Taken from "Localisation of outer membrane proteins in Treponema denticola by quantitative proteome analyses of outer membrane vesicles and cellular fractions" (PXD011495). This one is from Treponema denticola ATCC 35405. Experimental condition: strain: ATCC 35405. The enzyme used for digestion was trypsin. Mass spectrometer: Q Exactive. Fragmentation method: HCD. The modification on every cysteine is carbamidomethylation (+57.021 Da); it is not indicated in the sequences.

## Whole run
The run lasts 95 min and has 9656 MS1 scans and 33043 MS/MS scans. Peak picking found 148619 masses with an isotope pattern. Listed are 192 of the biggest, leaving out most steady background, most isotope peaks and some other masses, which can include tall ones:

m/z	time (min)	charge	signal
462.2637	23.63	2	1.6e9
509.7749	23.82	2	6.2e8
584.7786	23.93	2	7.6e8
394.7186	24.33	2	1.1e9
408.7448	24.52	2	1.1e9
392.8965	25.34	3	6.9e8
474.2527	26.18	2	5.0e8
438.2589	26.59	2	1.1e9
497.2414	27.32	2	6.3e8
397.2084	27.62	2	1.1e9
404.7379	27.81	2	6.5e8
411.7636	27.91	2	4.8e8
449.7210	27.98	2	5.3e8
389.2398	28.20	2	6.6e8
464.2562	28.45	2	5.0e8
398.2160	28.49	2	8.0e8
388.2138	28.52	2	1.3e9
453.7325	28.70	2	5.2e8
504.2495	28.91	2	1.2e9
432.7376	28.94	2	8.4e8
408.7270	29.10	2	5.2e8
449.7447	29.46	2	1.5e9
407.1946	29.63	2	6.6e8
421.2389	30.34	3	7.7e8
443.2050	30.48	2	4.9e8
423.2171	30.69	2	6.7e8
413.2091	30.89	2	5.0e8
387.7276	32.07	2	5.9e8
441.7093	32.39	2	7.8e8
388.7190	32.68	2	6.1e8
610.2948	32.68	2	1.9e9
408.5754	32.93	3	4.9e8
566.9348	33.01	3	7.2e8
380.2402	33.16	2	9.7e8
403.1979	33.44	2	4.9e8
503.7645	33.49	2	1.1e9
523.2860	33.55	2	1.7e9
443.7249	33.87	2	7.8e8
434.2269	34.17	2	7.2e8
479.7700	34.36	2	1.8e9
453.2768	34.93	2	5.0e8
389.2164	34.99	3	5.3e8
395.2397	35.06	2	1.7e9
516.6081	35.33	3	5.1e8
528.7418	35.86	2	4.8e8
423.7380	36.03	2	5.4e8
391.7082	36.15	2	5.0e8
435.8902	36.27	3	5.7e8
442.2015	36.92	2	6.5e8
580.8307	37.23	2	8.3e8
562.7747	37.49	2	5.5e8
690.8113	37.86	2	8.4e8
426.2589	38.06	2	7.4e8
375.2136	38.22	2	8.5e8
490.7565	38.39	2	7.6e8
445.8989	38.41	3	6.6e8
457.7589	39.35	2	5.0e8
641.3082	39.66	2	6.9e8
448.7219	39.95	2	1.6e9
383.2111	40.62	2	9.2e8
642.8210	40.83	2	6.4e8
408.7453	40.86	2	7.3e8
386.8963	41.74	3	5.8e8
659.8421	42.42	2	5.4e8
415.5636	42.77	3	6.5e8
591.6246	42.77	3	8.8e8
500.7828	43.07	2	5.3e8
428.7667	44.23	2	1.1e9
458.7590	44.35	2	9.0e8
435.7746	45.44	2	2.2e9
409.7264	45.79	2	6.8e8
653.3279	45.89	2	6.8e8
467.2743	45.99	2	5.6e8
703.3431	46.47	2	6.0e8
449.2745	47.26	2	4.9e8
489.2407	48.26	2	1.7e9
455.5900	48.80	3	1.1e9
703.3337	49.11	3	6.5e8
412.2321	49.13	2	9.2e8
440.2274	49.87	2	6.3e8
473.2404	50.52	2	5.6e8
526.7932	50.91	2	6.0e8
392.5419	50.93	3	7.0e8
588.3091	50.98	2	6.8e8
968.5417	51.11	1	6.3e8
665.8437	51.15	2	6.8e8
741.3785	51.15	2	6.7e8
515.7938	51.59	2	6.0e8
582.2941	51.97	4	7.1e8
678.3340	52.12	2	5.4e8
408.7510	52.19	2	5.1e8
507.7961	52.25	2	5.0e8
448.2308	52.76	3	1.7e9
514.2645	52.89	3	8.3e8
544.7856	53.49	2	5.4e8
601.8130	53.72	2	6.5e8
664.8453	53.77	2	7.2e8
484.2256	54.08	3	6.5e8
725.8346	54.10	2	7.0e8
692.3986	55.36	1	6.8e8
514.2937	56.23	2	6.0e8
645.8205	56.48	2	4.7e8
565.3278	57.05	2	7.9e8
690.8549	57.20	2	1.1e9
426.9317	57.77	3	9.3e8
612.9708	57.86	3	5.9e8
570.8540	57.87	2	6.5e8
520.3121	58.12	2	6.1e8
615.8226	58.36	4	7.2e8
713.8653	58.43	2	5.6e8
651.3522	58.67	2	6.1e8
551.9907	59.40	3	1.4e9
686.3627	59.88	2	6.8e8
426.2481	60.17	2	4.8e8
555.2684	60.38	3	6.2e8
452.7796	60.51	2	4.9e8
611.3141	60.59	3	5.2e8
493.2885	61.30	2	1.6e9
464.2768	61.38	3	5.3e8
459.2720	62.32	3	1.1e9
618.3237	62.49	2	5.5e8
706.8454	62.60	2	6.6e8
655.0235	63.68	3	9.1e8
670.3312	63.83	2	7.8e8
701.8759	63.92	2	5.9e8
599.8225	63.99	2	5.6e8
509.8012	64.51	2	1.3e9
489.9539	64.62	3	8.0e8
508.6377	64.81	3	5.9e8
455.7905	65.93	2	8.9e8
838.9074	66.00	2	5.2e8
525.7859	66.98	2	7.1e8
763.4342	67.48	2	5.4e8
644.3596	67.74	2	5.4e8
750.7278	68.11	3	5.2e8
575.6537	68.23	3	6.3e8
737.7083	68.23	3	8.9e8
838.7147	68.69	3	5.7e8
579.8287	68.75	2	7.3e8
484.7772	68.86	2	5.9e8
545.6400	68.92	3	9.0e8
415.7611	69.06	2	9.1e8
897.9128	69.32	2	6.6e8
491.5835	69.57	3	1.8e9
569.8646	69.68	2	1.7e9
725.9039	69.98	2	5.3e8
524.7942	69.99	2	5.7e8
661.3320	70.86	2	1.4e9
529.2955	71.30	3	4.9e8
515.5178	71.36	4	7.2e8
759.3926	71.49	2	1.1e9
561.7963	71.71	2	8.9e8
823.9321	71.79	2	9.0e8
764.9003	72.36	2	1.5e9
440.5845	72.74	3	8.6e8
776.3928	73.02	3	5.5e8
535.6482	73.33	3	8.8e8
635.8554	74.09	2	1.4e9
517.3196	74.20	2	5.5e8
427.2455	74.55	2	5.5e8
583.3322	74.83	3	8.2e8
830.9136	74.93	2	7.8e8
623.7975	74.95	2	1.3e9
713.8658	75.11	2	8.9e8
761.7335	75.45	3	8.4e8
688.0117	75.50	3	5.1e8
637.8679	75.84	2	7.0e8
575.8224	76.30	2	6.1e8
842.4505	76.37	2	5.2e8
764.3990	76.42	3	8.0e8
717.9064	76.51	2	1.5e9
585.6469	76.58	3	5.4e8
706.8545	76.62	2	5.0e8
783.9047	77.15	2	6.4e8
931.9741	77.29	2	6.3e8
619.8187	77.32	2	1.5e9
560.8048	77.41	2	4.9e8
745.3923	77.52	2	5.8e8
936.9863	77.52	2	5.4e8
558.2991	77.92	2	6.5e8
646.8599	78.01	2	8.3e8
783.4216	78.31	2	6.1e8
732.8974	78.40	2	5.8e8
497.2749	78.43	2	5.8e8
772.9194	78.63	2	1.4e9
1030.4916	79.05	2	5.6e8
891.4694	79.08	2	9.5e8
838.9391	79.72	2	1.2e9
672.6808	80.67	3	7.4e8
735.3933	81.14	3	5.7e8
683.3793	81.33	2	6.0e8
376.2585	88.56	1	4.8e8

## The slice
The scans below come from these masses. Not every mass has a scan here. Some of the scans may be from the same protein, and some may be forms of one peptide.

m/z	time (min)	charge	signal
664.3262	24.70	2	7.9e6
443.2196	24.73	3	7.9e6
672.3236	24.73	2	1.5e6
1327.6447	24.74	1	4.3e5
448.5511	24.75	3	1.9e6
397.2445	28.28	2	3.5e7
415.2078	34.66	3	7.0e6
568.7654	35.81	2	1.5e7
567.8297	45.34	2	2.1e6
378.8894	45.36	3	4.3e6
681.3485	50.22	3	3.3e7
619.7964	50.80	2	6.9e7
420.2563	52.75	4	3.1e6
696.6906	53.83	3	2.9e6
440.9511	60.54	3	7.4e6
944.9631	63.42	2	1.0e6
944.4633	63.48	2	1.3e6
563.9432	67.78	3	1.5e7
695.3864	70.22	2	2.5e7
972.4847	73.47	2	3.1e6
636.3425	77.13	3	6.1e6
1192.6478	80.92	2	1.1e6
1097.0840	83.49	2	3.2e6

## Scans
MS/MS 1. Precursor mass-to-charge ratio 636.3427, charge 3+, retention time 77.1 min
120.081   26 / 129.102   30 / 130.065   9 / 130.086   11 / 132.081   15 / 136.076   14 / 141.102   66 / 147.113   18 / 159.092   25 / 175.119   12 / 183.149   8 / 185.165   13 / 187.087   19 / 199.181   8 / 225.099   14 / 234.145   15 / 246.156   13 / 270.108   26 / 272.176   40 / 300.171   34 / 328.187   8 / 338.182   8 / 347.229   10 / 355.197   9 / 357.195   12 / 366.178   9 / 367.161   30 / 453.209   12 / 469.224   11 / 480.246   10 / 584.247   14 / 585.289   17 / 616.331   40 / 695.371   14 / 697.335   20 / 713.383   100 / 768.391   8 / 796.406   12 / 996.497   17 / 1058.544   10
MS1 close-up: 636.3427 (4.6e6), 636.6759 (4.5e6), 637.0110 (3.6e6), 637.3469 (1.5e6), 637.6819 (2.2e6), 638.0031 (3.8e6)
Fragment matches: 713.383 = y7; 616.331 = y6; 272.176 = a2; 300.171 = b2; 129.102 = y1-H2O; 367.161 = int. PPGD; 270.108 = int. PGD; 159.092 = imm(W); 147.113 = y1; 996.497 = b8; 234.145 = y2; 695.371 = y7-H2O; 225.099 = int. SH; 357.195 = y7++; 453.209 = int. SHLD; 130.086 = y1-NH3; 469.224 = int. IMSH; 480.246 = int. PPGDL; 347.229 = y3; 366.178 = int. HLD; 328.187 = int. LDV; 768.391 = b6; 338.182 = int. SHL
Likeliest peptide: LWIMSHLDVVPPGDLSK
Probability correct: 0.99

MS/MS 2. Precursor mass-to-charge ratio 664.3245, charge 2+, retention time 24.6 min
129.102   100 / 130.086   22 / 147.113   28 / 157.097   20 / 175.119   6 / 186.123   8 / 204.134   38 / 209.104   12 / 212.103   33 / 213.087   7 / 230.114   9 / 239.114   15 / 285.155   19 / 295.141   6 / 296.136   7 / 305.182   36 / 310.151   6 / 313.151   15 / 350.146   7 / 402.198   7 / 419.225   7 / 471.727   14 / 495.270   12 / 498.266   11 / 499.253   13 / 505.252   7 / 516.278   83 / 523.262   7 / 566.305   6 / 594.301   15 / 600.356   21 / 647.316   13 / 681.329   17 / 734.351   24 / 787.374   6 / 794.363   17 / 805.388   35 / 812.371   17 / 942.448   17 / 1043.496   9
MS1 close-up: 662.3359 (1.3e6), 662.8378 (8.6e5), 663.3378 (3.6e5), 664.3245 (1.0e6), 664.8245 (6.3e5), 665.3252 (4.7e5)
Fragment matches: 129.102 = a2; 516.278 = y5; 204.134 = y2; 305.182 = y3; 805.388 = y8; 212.103 = int. PN; 147.113 = y1; 734.351 = y7; 130.086 = y1-NH3; 157.097 = b2; 285.155 = b3; 794.363 = b8-H2O; 942.448 = y9; 812.371 = b8; 681.329 = b7; 239.114 = int. TH; 594.301 = b6; 313.151 = int. PNT; 471.727 = y9++; 499.253 = y5-NH3; 647.316 = y6; 495.270 = a5; 209.104 = int. HA; 498.266 = y5-H2O; 1043.496 = y10; 230.114 = int. QT; 186.123 = y2-H2O; 523.262 = b5; 419.225 = y4; 505.252 = b5-H2O; 296.136 = int. HAS; 402.198 = y4-NH3; 787.374 = y8-H2O; 310.151 = int. THA; 566.305 = a6; 295.141 = int. PNT-H2O
Likeliest peptide: GVQTHASMPNTGK
Probability correct: 0.99

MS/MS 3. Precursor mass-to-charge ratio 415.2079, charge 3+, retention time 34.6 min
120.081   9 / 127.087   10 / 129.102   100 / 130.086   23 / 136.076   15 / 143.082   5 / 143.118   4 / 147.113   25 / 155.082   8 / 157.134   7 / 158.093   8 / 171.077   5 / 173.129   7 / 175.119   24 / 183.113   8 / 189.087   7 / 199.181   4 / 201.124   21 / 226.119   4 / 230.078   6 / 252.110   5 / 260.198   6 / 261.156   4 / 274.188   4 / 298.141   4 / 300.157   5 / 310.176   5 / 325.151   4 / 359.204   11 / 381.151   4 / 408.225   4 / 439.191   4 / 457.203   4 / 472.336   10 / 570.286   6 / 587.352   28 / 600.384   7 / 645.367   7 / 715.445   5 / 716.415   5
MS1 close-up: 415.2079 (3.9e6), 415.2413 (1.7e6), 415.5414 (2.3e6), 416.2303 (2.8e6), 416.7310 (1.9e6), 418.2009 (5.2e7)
Fragment matches: 129.102 = y1-H2O; 147.113 = y1; 130.086 = y1-NH3; 120.081 = imm(F); 261.156 = y2; 325.151 = b3-H2O; 408.225 = y3
Likeliest peptide: LNDLENHFNK
Probability correct: 0.60
Other contenders: something else (prob. 0.40)

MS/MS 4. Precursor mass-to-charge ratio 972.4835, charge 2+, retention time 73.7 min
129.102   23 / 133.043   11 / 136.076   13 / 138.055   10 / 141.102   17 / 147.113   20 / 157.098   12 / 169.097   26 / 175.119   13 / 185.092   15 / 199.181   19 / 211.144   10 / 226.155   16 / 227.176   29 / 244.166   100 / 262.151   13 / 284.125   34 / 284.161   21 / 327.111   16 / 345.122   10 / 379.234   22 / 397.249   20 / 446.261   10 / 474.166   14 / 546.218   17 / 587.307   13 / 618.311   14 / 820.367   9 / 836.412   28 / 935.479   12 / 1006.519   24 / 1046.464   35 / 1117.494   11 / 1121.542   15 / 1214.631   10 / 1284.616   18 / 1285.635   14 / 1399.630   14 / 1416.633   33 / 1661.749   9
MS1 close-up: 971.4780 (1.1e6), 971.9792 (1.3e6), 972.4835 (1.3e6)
Fragment matches: 1046.464 = y10; 1416.633 = y14; 227.176 = b2; 129.102 = y1-H2O; 397.249 = b4-H2O; 147.113 = y1; 199.181 = a2; 618.311 = y6; 1117.494 = y11; 446.261 = y4; 820.367 = y8
Likeliest peptide: LLTSIPAMAPESDGDGELK
Probability correct: 0.90

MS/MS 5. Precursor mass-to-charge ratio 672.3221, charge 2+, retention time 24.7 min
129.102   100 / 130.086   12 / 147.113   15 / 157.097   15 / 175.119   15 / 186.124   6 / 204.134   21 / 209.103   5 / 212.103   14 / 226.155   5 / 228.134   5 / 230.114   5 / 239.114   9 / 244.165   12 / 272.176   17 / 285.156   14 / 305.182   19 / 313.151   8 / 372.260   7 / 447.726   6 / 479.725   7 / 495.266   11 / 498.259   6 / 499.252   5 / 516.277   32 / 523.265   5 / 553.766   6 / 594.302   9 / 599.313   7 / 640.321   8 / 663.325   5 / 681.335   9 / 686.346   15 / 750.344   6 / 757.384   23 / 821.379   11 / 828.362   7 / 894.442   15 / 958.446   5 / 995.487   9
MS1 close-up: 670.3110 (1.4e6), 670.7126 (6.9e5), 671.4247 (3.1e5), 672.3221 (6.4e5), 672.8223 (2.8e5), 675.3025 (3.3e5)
Relative to scan 2, the neutral mass is about 16.00 Da heavier. Shared peaks include scan 2's b3, b5, b6, b7, y1, y2, y3 and y5. Shifted by that mass: that scan's b8 to 828.362, y6 to 663.325, y7 to 750.344, y8 to 821.379, y9 to 958.446.
Fragment matches: 129.102 = a2; 516.277 = y5; 757.384 = y8-CH4SO; 204.134 = y2; 305.182 = y3; 147.113 = y1; 686.346 = y7-CH4SO; 157.097 = b2; 894.442 = y9-CH4SO; 285.156 = b3; 212.103 = int. PN; 130.086 = y1-NH3; 821.379 = y8; 495.266 = a5; 594.302 = b6; 995.487 = y10-CH4SO; 239.114 = int. TH; 681.335 = b7; 640.321 = p-CH4SO++; 313.151 = int. PNT; 599.313 = y6-CH4SO; 479.725 = y9++; 828.362 = b8; 447.726 = y9-CH4SO++; 498.259 = y5-H2O; 750.344 = y7; 186.124 = y2-H2O; 523.265 = b5; 230.114 = int. QT; 209.103 = int. HA; 958.446 = y9; 228.134 = int. VQ; 663.325 = y6; 499.252 = y5-NH3
Likeliest peptide: GVQTHASM[Oxidation]PNTGK
Probability correct: 0.99

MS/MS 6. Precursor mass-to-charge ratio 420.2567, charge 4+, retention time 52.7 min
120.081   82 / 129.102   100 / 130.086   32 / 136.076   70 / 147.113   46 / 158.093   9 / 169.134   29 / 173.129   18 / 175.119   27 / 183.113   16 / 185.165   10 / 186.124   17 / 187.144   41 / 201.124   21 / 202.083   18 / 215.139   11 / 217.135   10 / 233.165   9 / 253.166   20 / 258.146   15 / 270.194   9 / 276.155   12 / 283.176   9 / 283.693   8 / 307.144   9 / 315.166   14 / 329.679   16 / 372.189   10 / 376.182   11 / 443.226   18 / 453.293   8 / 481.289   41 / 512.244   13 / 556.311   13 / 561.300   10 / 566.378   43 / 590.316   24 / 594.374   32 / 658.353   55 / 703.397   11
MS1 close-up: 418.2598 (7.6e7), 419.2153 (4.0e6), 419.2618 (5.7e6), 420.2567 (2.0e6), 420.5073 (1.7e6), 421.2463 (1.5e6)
Fragment matches: 129.102 = y1-H2O; 658.353 = y6; 147.113 = y1; 566.378 = a5; 481.289 = b4; 130.086 = y1-NH3; 594.374 = b5; 175.119 = b3-H2O++; 253.166 = b2-NH3; 329.679 = y6++; 512.244 = int. PGKND; 376.182 = y3; 561.300 = y5; 283.176 = int. PGK; 270.194 = b2; 453.293 = a4
Likeliest peptide: IRPNLIVTIPGKNDK
Probability correct: 0.99

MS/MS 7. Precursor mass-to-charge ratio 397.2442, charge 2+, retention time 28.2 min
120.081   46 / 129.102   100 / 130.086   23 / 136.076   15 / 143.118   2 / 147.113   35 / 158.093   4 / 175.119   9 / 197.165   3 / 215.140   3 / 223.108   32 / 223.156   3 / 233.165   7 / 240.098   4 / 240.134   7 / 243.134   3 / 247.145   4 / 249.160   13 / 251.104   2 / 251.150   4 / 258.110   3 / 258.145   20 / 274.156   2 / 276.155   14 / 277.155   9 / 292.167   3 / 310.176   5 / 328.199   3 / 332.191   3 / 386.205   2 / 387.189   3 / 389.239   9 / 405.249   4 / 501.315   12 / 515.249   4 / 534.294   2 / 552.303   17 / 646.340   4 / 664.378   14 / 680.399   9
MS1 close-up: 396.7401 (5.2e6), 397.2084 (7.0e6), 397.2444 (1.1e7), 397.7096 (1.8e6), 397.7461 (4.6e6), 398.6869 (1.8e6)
Fragment matches: 136.076 = imm(Y); 664.378 = y6; 501.315 = y5; 175.119 = y1; 158.093 = y1-NH3; 328.199 = y3-NH3; 292.167 = b2; 274.156 = b2-H2O
Likeliest peptide: KYGVGIR isolated at M+1
Probability correct: 0.65
Other contenders: something else (prob. 0.35)

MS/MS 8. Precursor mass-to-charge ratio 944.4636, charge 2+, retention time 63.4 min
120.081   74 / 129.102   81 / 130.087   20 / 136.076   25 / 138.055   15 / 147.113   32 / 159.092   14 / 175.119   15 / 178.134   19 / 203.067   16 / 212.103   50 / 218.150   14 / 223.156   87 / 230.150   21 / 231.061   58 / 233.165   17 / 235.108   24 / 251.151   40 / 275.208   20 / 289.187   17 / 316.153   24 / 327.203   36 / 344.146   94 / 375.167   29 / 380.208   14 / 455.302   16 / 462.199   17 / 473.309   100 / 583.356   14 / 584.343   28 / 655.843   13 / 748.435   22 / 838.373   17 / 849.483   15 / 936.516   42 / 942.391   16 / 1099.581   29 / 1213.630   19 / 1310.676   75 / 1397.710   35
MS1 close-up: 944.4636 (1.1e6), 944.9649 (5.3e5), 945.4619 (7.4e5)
Fragment matches: 473.309 = y4; 344.146 = b3; 129.102 = y1-H2O; 1310.676 = y11; 120.081 = imm(F); 231.061 = b2; 212.103 = int. PN; 936.516 = y8; 327.203 = int. PTK; 1397.710 = y12; 147.113 = y1; 1099.581 = y9; 375.167 = int. PNY; 584.343 = y5-NH3; 136.076 = imm(Y); 316.153 = a3; 235.108 = int. FS; 748.435 = y6; 230.150 = int. TK; 275.208 = y2; 130.087 = y1-NH3; 1213.630 = y10; 462.199 = int. SPNY; 455.302 = y4-H2O; 203.067 = a2; 849.483 = y7; 583.356 = y5-H2O; 655.843 = y11++
Likeliest peptide: DDLFSPNYSTFQPTKK
Probability correct: 0.99

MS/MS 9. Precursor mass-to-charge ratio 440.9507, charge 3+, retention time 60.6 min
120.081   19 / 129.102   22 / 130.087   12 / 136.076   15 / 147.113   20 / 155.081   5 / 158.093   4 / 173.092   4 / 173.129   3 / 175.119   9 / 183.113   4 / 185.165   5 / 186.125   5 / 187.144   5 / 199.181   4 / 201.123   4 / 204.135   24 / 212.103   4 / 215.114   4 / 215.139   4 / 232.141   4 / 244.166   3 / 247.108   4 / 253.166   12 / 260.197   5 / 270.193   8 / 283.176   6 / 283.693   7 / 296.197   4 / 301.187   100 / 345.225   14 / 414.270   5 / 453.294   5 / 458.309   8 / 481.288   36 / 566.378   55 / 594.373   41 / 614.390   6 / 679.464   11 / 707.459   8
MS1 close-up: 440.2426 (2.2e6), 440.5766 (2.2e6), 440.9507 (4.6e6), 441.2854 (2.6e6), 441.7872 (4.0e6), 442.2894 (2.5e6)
Against scan 6, the neutral mass is about 357.17 Da lighter. Shared peaks include scan 6's b2, b4, b5 and y1. Shifted by that mass: that scan's y5 to 204.135 (y2 here), y6 to 301.187 (y3 here).
Fragment matches: 301.187 = y3; 566.378 = a5; 594.373 = b5; 481.288 = b4; 204.135 = y2; 129.102 = y1-H2O; 147.113 = y1; 345.225 = b6-H2O++; 130.087 = y1-NH3; 253.166 = b2-NH3; 679.464 = a6; 175.119 = b3-H2O++; 707.459 = b6; 270.193 = b2; 614.390 = y6; 283.176 = y3-H2O; 187.144 = int. TI-CO; 453.294 = a4; 186.125 = y2-H2O; 414.270 = y4; 155.081 = int. PG; 212.103 = int. PN; 232.141 = b4-H2O++; 215.139 = int. TI; 183.113 = int. VT-H2O; 201.123 = int. VT; 173.129 = int. VT-CO
Likeliest peptide: IRPNLIVTIPGK
Probability correct: 0.99

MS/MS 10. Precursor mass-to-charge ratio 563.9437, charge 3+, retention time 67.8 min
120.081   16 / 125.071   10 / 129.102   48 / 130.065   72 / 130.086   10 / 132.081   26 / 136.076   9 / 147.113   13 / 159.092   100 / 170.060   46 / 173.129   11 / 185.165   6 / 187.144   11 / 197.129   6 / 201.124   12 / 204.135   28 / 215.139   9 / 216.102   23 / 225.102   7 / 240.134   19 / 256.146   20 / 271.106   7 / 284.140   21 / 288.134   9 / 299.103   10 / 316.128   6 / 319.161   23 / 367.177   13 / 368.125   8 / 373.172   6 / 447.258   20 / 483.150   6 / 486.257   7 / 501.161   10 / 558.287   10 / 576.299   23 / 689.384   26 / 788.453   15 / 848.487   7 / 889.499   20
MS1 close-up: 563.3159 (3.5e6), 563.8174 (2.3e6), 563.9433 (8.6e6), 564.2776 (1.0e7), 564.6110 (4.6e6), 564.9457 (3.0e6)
Fragment matches: 159.092 = imm(W); 129.102 = y1-H2O; 204.135 = y2; 689.384 = y6; 319.161 = y3; 576.299 = y5; 284.140 = int. PW; 447.258 = y4; 889.499 = y8; 256.146 = int. PW-CO; 788.453 = y7; 147.113 = y1; 201.124 = int. TV; 173.129 = int. TV-CO; 558.287 = y5-H2O; 130.086 = y1-NH3; 288.134 = a2; 486.257 = int. IEKD; 373.172 = int. EKD; 316.128 = b2
Likeliest peptide: WESDPWTVIEKDGK
Probability correct: 0.99

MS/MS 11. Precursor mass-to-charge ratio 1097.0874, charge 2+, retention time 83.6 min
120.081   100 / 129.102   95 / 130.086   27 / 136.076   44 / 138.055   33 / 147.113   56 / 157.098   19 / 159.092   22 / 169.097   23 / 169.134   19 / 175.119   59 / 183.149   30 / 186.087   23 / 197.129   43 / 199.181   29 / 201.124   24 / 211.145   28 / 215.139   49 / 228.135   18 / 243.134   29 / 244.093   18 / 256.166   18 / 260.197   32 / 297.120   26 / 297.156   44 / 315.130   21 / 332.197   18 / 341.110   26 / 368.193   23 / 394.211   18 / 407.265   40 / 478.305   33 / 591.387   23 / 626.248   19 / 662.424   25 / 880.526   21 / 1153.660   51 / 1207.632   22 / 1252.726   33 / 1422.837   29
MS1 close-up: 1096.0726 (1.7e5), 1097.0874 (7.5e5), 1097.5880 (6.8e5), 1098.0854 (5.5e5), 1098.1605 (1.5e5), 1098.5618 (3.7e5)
Fragment matches: 120.081 = imm(F); 129.102 = a2; 147.113 = y1; 1153.660 = y11; 407.265 = y3; 478.305 = y4; 1252.726 = y12; 260.197 = y2; 1422.837 = y14; 130.086 = y1-NH3; 662.424 = y6; 591.387 = y5; 186.087 = int. QG; 880.526 = y8; 157.098 = b2; 626.248 = b6-NH3; 256.166 = int. AAL; 332.197 = int. LAF
Likeliest peptide: GVEDNQQGLVSSVFAALAFIK
Probability correct: 0.99

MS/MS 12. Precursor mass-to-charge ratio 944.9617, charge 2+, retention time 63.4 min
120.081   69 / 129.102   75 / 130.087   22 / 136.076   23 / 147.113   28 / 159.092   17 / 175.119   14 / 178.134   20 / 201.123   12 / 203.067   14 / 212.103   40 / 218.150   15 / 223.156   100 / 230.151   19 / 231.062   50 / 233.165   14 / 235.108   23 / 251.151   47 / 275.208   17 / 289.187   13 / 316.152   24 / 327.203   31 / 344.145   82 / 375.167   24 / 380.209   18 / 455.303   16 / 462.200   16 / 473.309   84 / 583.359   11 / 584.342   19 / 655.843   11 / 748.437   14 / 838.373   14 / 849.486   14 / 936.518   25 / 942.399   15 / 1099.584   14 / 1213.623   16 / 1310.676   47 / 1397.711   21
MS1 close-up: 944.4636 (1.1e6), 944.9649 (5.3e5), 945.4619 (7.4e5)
Fragment matches: 473.309 = y4; 344.145 = b3; 129.102 = y1-H2O; 120.081 = imm(F); 231.062 = b2; 1310.676 = y11; 212.103 = int. PN; 327.203 = int. PTK; 147.113 = y1; 936.518 = y8; 316.152 = a3; 375.167 = int. PNY; 136.076 = imm(Y); 235.108 = int. FS; 130.087 = y1-NH3; 1397.711 = y12; 584.342 = y5-NH3; 230.151 = int. TK; 275.208 = y2; 462.200 = int. SPNY; 455.303 = y4-H2O; 1213.623 = y10; 1099.584 = y9; 849.486 = y7; 748.437 = y6; 203.067 = a2; 583.359 = y5-H2O; 655.843 = y11++
Likeliest peptide: DDLFSPNYSTFQPTKK isolated at M+1
Probability correct: 0.99

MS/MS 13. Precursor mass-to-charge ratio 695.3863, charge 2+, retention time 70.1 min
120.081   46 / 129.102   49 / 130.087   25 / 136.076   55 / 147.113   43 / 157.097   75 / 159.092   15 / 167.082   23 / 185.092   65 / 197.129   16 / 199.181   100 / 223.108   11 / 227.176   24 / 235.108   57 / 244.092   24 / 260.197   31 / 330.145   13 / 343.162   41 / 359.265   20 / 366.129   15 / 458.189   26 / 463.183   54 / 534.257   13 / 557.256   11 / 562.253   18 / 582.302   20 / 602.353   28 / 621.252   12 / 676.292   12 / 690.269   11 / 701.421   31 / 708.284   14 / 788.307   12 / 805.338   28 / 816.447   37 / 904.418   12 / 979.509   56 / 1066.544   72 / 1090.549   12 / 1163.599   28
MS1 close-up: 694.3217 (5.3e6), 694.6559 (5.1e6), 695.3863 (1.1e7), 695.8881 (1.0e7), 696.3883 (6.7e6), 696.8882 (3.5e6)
Fragment matches: 199.181 = a2; 157.097 = int. PS-CO; 1066.544 = y9; 185.092 = int. PS; 979.509 = y8; 136.076 = imm(Y); 463.183 = int. PSYD; 129.102 = y1-H2O; 147.113 = y1; 343.162 = int. VNE; 816.447 = y7; 260.197 = y2; 701.421 = y6; 1163.599 = y10; 602.353 = y5; 458.189 = int. DVNE; 130.087 = y1-NH3; 244.092 = int. NE; 227.176 = b2; 167.082 = int. PS-H2O; 359.265 = y3; 582.302 = y10++; 562.253 = int. PSYDV; 366.129 = int. SYD; 676.292 = int. PSYDVN
Likeliest peptide: ILPSYDVNEVLK
Probability correct: 0.99

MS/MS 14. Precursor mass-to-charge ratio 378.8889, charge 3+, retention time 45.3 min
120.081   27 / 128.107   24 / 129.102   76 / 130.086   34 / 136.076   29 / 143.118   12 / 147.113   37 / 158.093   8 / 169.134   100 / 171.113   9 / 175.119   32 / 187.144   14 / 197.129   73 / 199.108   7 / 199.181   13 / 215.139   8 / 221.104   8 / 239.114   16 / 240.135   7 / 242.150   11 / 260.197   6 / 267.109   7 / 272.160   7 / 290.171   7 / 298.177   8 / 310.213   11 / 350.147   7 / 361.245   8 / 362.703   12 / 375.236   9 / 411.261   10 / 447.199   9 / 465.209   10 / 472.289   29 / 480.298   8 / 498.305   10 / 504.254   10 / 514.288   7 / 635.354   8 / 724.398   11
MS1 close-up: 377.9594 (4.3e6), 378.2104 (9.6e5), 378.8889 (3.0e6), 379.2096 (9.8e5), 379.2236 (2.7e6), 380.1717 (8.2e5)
Fragment matches: 169.134 = a2; 129.102 = y1-H2O; 197.129 = b2; 147.113 = y1; 130.086 = y1-NH3; 239.114 = int. HT; 187.144 = int. IT-CO; 143.118 = int. GI-CO; 362.703 = y6++; 310.213 = b3; 724.398 = y6; 411.261 = b4; 465.209 = int. TPEH; 498.305 = y4; 171.113 = int. GI; 361.245 = y3; 215.139 = int. IT; 221.104 = int. HT-H2O; 480.298 = y4-H2O; 199.108 = int. TP; 272.160 = int. GIT; 267.109 = int. EH; 260.197 = y2
Likeliest peptide: [Delta:H(2)C(2)]-LGITPEHTIK
Probability correct: 0.85
Other contenders: something else (prob. 0.15)

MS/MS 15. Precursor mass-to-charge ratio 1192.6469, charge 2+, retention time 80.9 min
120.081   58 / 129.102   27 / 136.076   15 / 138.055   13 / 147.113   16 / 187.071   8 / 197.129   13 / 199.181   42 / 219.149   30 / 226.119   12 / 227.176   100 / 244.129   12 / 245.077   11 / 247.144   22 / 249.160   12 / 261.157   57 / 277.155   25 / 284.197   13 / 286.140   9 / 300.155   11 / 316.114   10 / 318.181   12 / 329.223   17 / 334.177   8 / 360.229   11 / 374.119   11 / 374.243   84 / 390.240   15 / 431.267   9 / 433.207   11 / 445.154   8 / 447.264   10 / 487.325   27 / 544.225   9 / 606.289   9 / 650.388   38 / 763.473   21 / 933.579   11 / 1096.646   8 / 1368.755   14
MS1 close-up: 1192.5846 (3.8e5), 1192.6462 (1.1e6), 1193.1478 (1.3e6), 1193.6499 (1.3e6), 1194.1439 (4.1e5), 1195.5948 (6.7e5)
Fragment matches: 227.176 = b2; 374.243 = b3; 120.081 = imm(F); 261.157 = y2; 199.181 = a2; 650.388 = y5; 219.149 = int. FV-CO; 129.102 = y1-H2O; 487.325 = y4; 277.155 = int. IY; 247.144 = int. FV; 763.473 = y6; 147.113 = y1; 136.076 = imm(Y); 390.240 = int. IIY; 1368.755 = y12; 284.197 = int. GII; 244.129 = y2-NH3; 318.181 = int. FVA; 249.160 = int. IY-CO; 374.119 = int. DEE; 360.229 = int. LFV; 245.077 = int. DE; 433.207 = int. FVAD; 933.579 = y8; 447.264 = int. YGII; 316.114 = int. ADE; 286.140 = int. VAD; 431.267 = int. LFVA; 187.071 = int. AD; 334.177 = int. YGI; 445.154 = int. ADEE; 1096.646 = y9
Likeliest peptide: LLFVADEEVGSQYGIIYLLNK
Probability correct: 0.99

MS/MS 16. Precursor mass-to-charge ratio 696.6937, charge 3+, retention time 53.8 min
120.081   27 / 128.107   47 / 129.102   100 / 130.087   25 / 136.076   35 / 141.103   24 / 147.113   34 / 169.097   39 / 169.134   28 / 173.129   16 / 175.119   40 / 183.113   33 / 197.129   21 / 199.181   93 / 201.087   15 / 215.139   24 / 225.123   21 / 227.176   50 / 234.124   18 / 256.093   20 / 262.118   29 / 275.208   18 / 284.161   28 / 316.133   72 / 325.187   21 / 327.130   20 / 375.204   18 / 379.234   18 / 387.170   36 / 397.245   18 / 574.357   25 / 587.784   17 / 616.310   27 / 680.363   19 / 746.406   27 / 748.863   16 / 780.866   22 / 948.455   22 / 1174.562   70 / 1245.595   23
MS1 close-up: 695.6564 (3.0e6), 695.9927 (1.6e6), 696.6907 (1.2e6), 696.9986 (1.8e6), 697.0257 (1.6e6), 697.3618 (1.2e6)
Fragment matches: 129.102 = y1-H2O; 199.181 = a2; 316.133 = int. PAM[Oxidation]; 1174.562 = y11; 227.176 = b2; 387.170 = int. PAM[Oxidation]A; 147.113 = y1; 746.406 = y7; 574.357 = y5; 130.087 = y1-NH3; 1245.595 = y12; 780.866 = y15++; 397.245 = b4-H2O; 275.208 = y2; 587.784 = y11++; 748.863 = y15-CH4SO++
Likeliest peptide: LLTSIPAM[Oxidation]APESDGDGELKK
Probability correct: 0.90

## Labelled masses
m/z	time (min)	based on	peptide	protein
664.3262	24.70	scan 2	GVQTHASMPNTGK	Peptidase, M20/M25/M40 family (Q73RM0)
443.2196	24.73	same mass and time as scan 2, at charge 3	GVQTHASMPNTGK	Peptidase, M20/M25/M40 family (Q73RM0)
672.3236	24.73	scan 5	GVQTHASM[Oxidation]PNTGK	Peptidase, M20/M25/M40 family (Q73RM0)
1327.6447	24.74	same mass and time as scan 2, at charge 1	GVQTHASMPNTGK	Peptidase, M20/M25/M40 family (Q73RM0)
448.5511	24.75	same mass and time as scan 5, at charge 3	GVQTHASM[Oxidation]PNTGK	Peptidase, M20/M25/M40 family (Q73RM0)
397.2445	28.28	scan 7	KYGVGIR isolated at M+1 (uncertain)	Peptidase, M20/M25/M40 family (Q73RM0), if the peptide is right
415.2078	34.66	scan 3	LNDLENHFNK (uncertain)	Peptidase, M20/M25/M40 family (Q73RM0), if the peptide is right
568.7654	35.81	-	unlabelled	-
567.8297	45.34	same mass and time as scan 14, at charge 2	[Delta:H(2)C(2)]-LGITPEHTIK	Peptidase, M20/M25/M40 family (Q73RM0)
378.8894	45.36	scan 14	[Delta:H(2)C(2)]-LGITPEHTIK	Peptidase, M20/M25/M40 family (Q73RM0)
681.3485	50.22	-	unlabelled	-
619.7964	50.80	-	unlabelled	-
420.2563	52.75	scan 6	IRPNLIVTIPGKNDK	Peptidase, M20/M25/M40 family (Q73RM0)
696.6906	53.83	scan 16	LLTSIPAM[Oxidation]APESDGDGELKK	Peptidase, M20/M25/M40 family (Q73RM0)
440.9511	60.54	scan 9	IRPNLIVTIPGK	Peptidase, M20/M25/M40 family (Q73RM0)
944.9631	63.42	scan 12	DDLFSPNYSTFQPTKK isolated at M+1	Peptidase, M20/M25/M40 family (Q73RM0)
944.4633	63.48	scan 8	DDLFSPNYSTFQPTKK	Peptidase, M20/M25/M40 family (Q73RM0)
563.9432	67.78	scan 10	WESDPWTVIEKDGK	Peptidase, M20/M25/M40 family (Q73RM0)
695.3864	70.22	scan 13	ILPSYDVNEVLK	Peptidase, M20/M25/M40 family (Q73RM0)
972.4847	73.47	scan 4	LLTSIPAMAPESDGDGELK	Peptidase, M20/M25/M40 family (Q73RM0)
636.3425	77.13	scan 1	LWIMSHLDVVPPGDLSK	Peptidase, M20/M25/M40 family (Q73RM0)
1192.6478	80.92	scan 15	LLFVADEEVGSQYGIIYLLNK	Peptidase, M20/M25/M40 family (Q73RM0)
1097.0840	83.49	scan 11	GVEDNQQGLVSSVFAALAFIK	Peptidase, M20/M25/M40 family (Q73RM0)

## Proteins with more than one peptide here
- Scans 1, 2, 4, 5, 6, 8, 9, 10, 11, 12, 13, 14, 15 and 16: 12 peptides of Peptidase, M20/M25/M40 family (TDE_0068, Q73RM0). These scans cover residues 24-43, 73-87, 90-120, 125-176, 215-227, 251-266 and 288-299 of its 411 residues. Scans 3 and 7 may belong here too.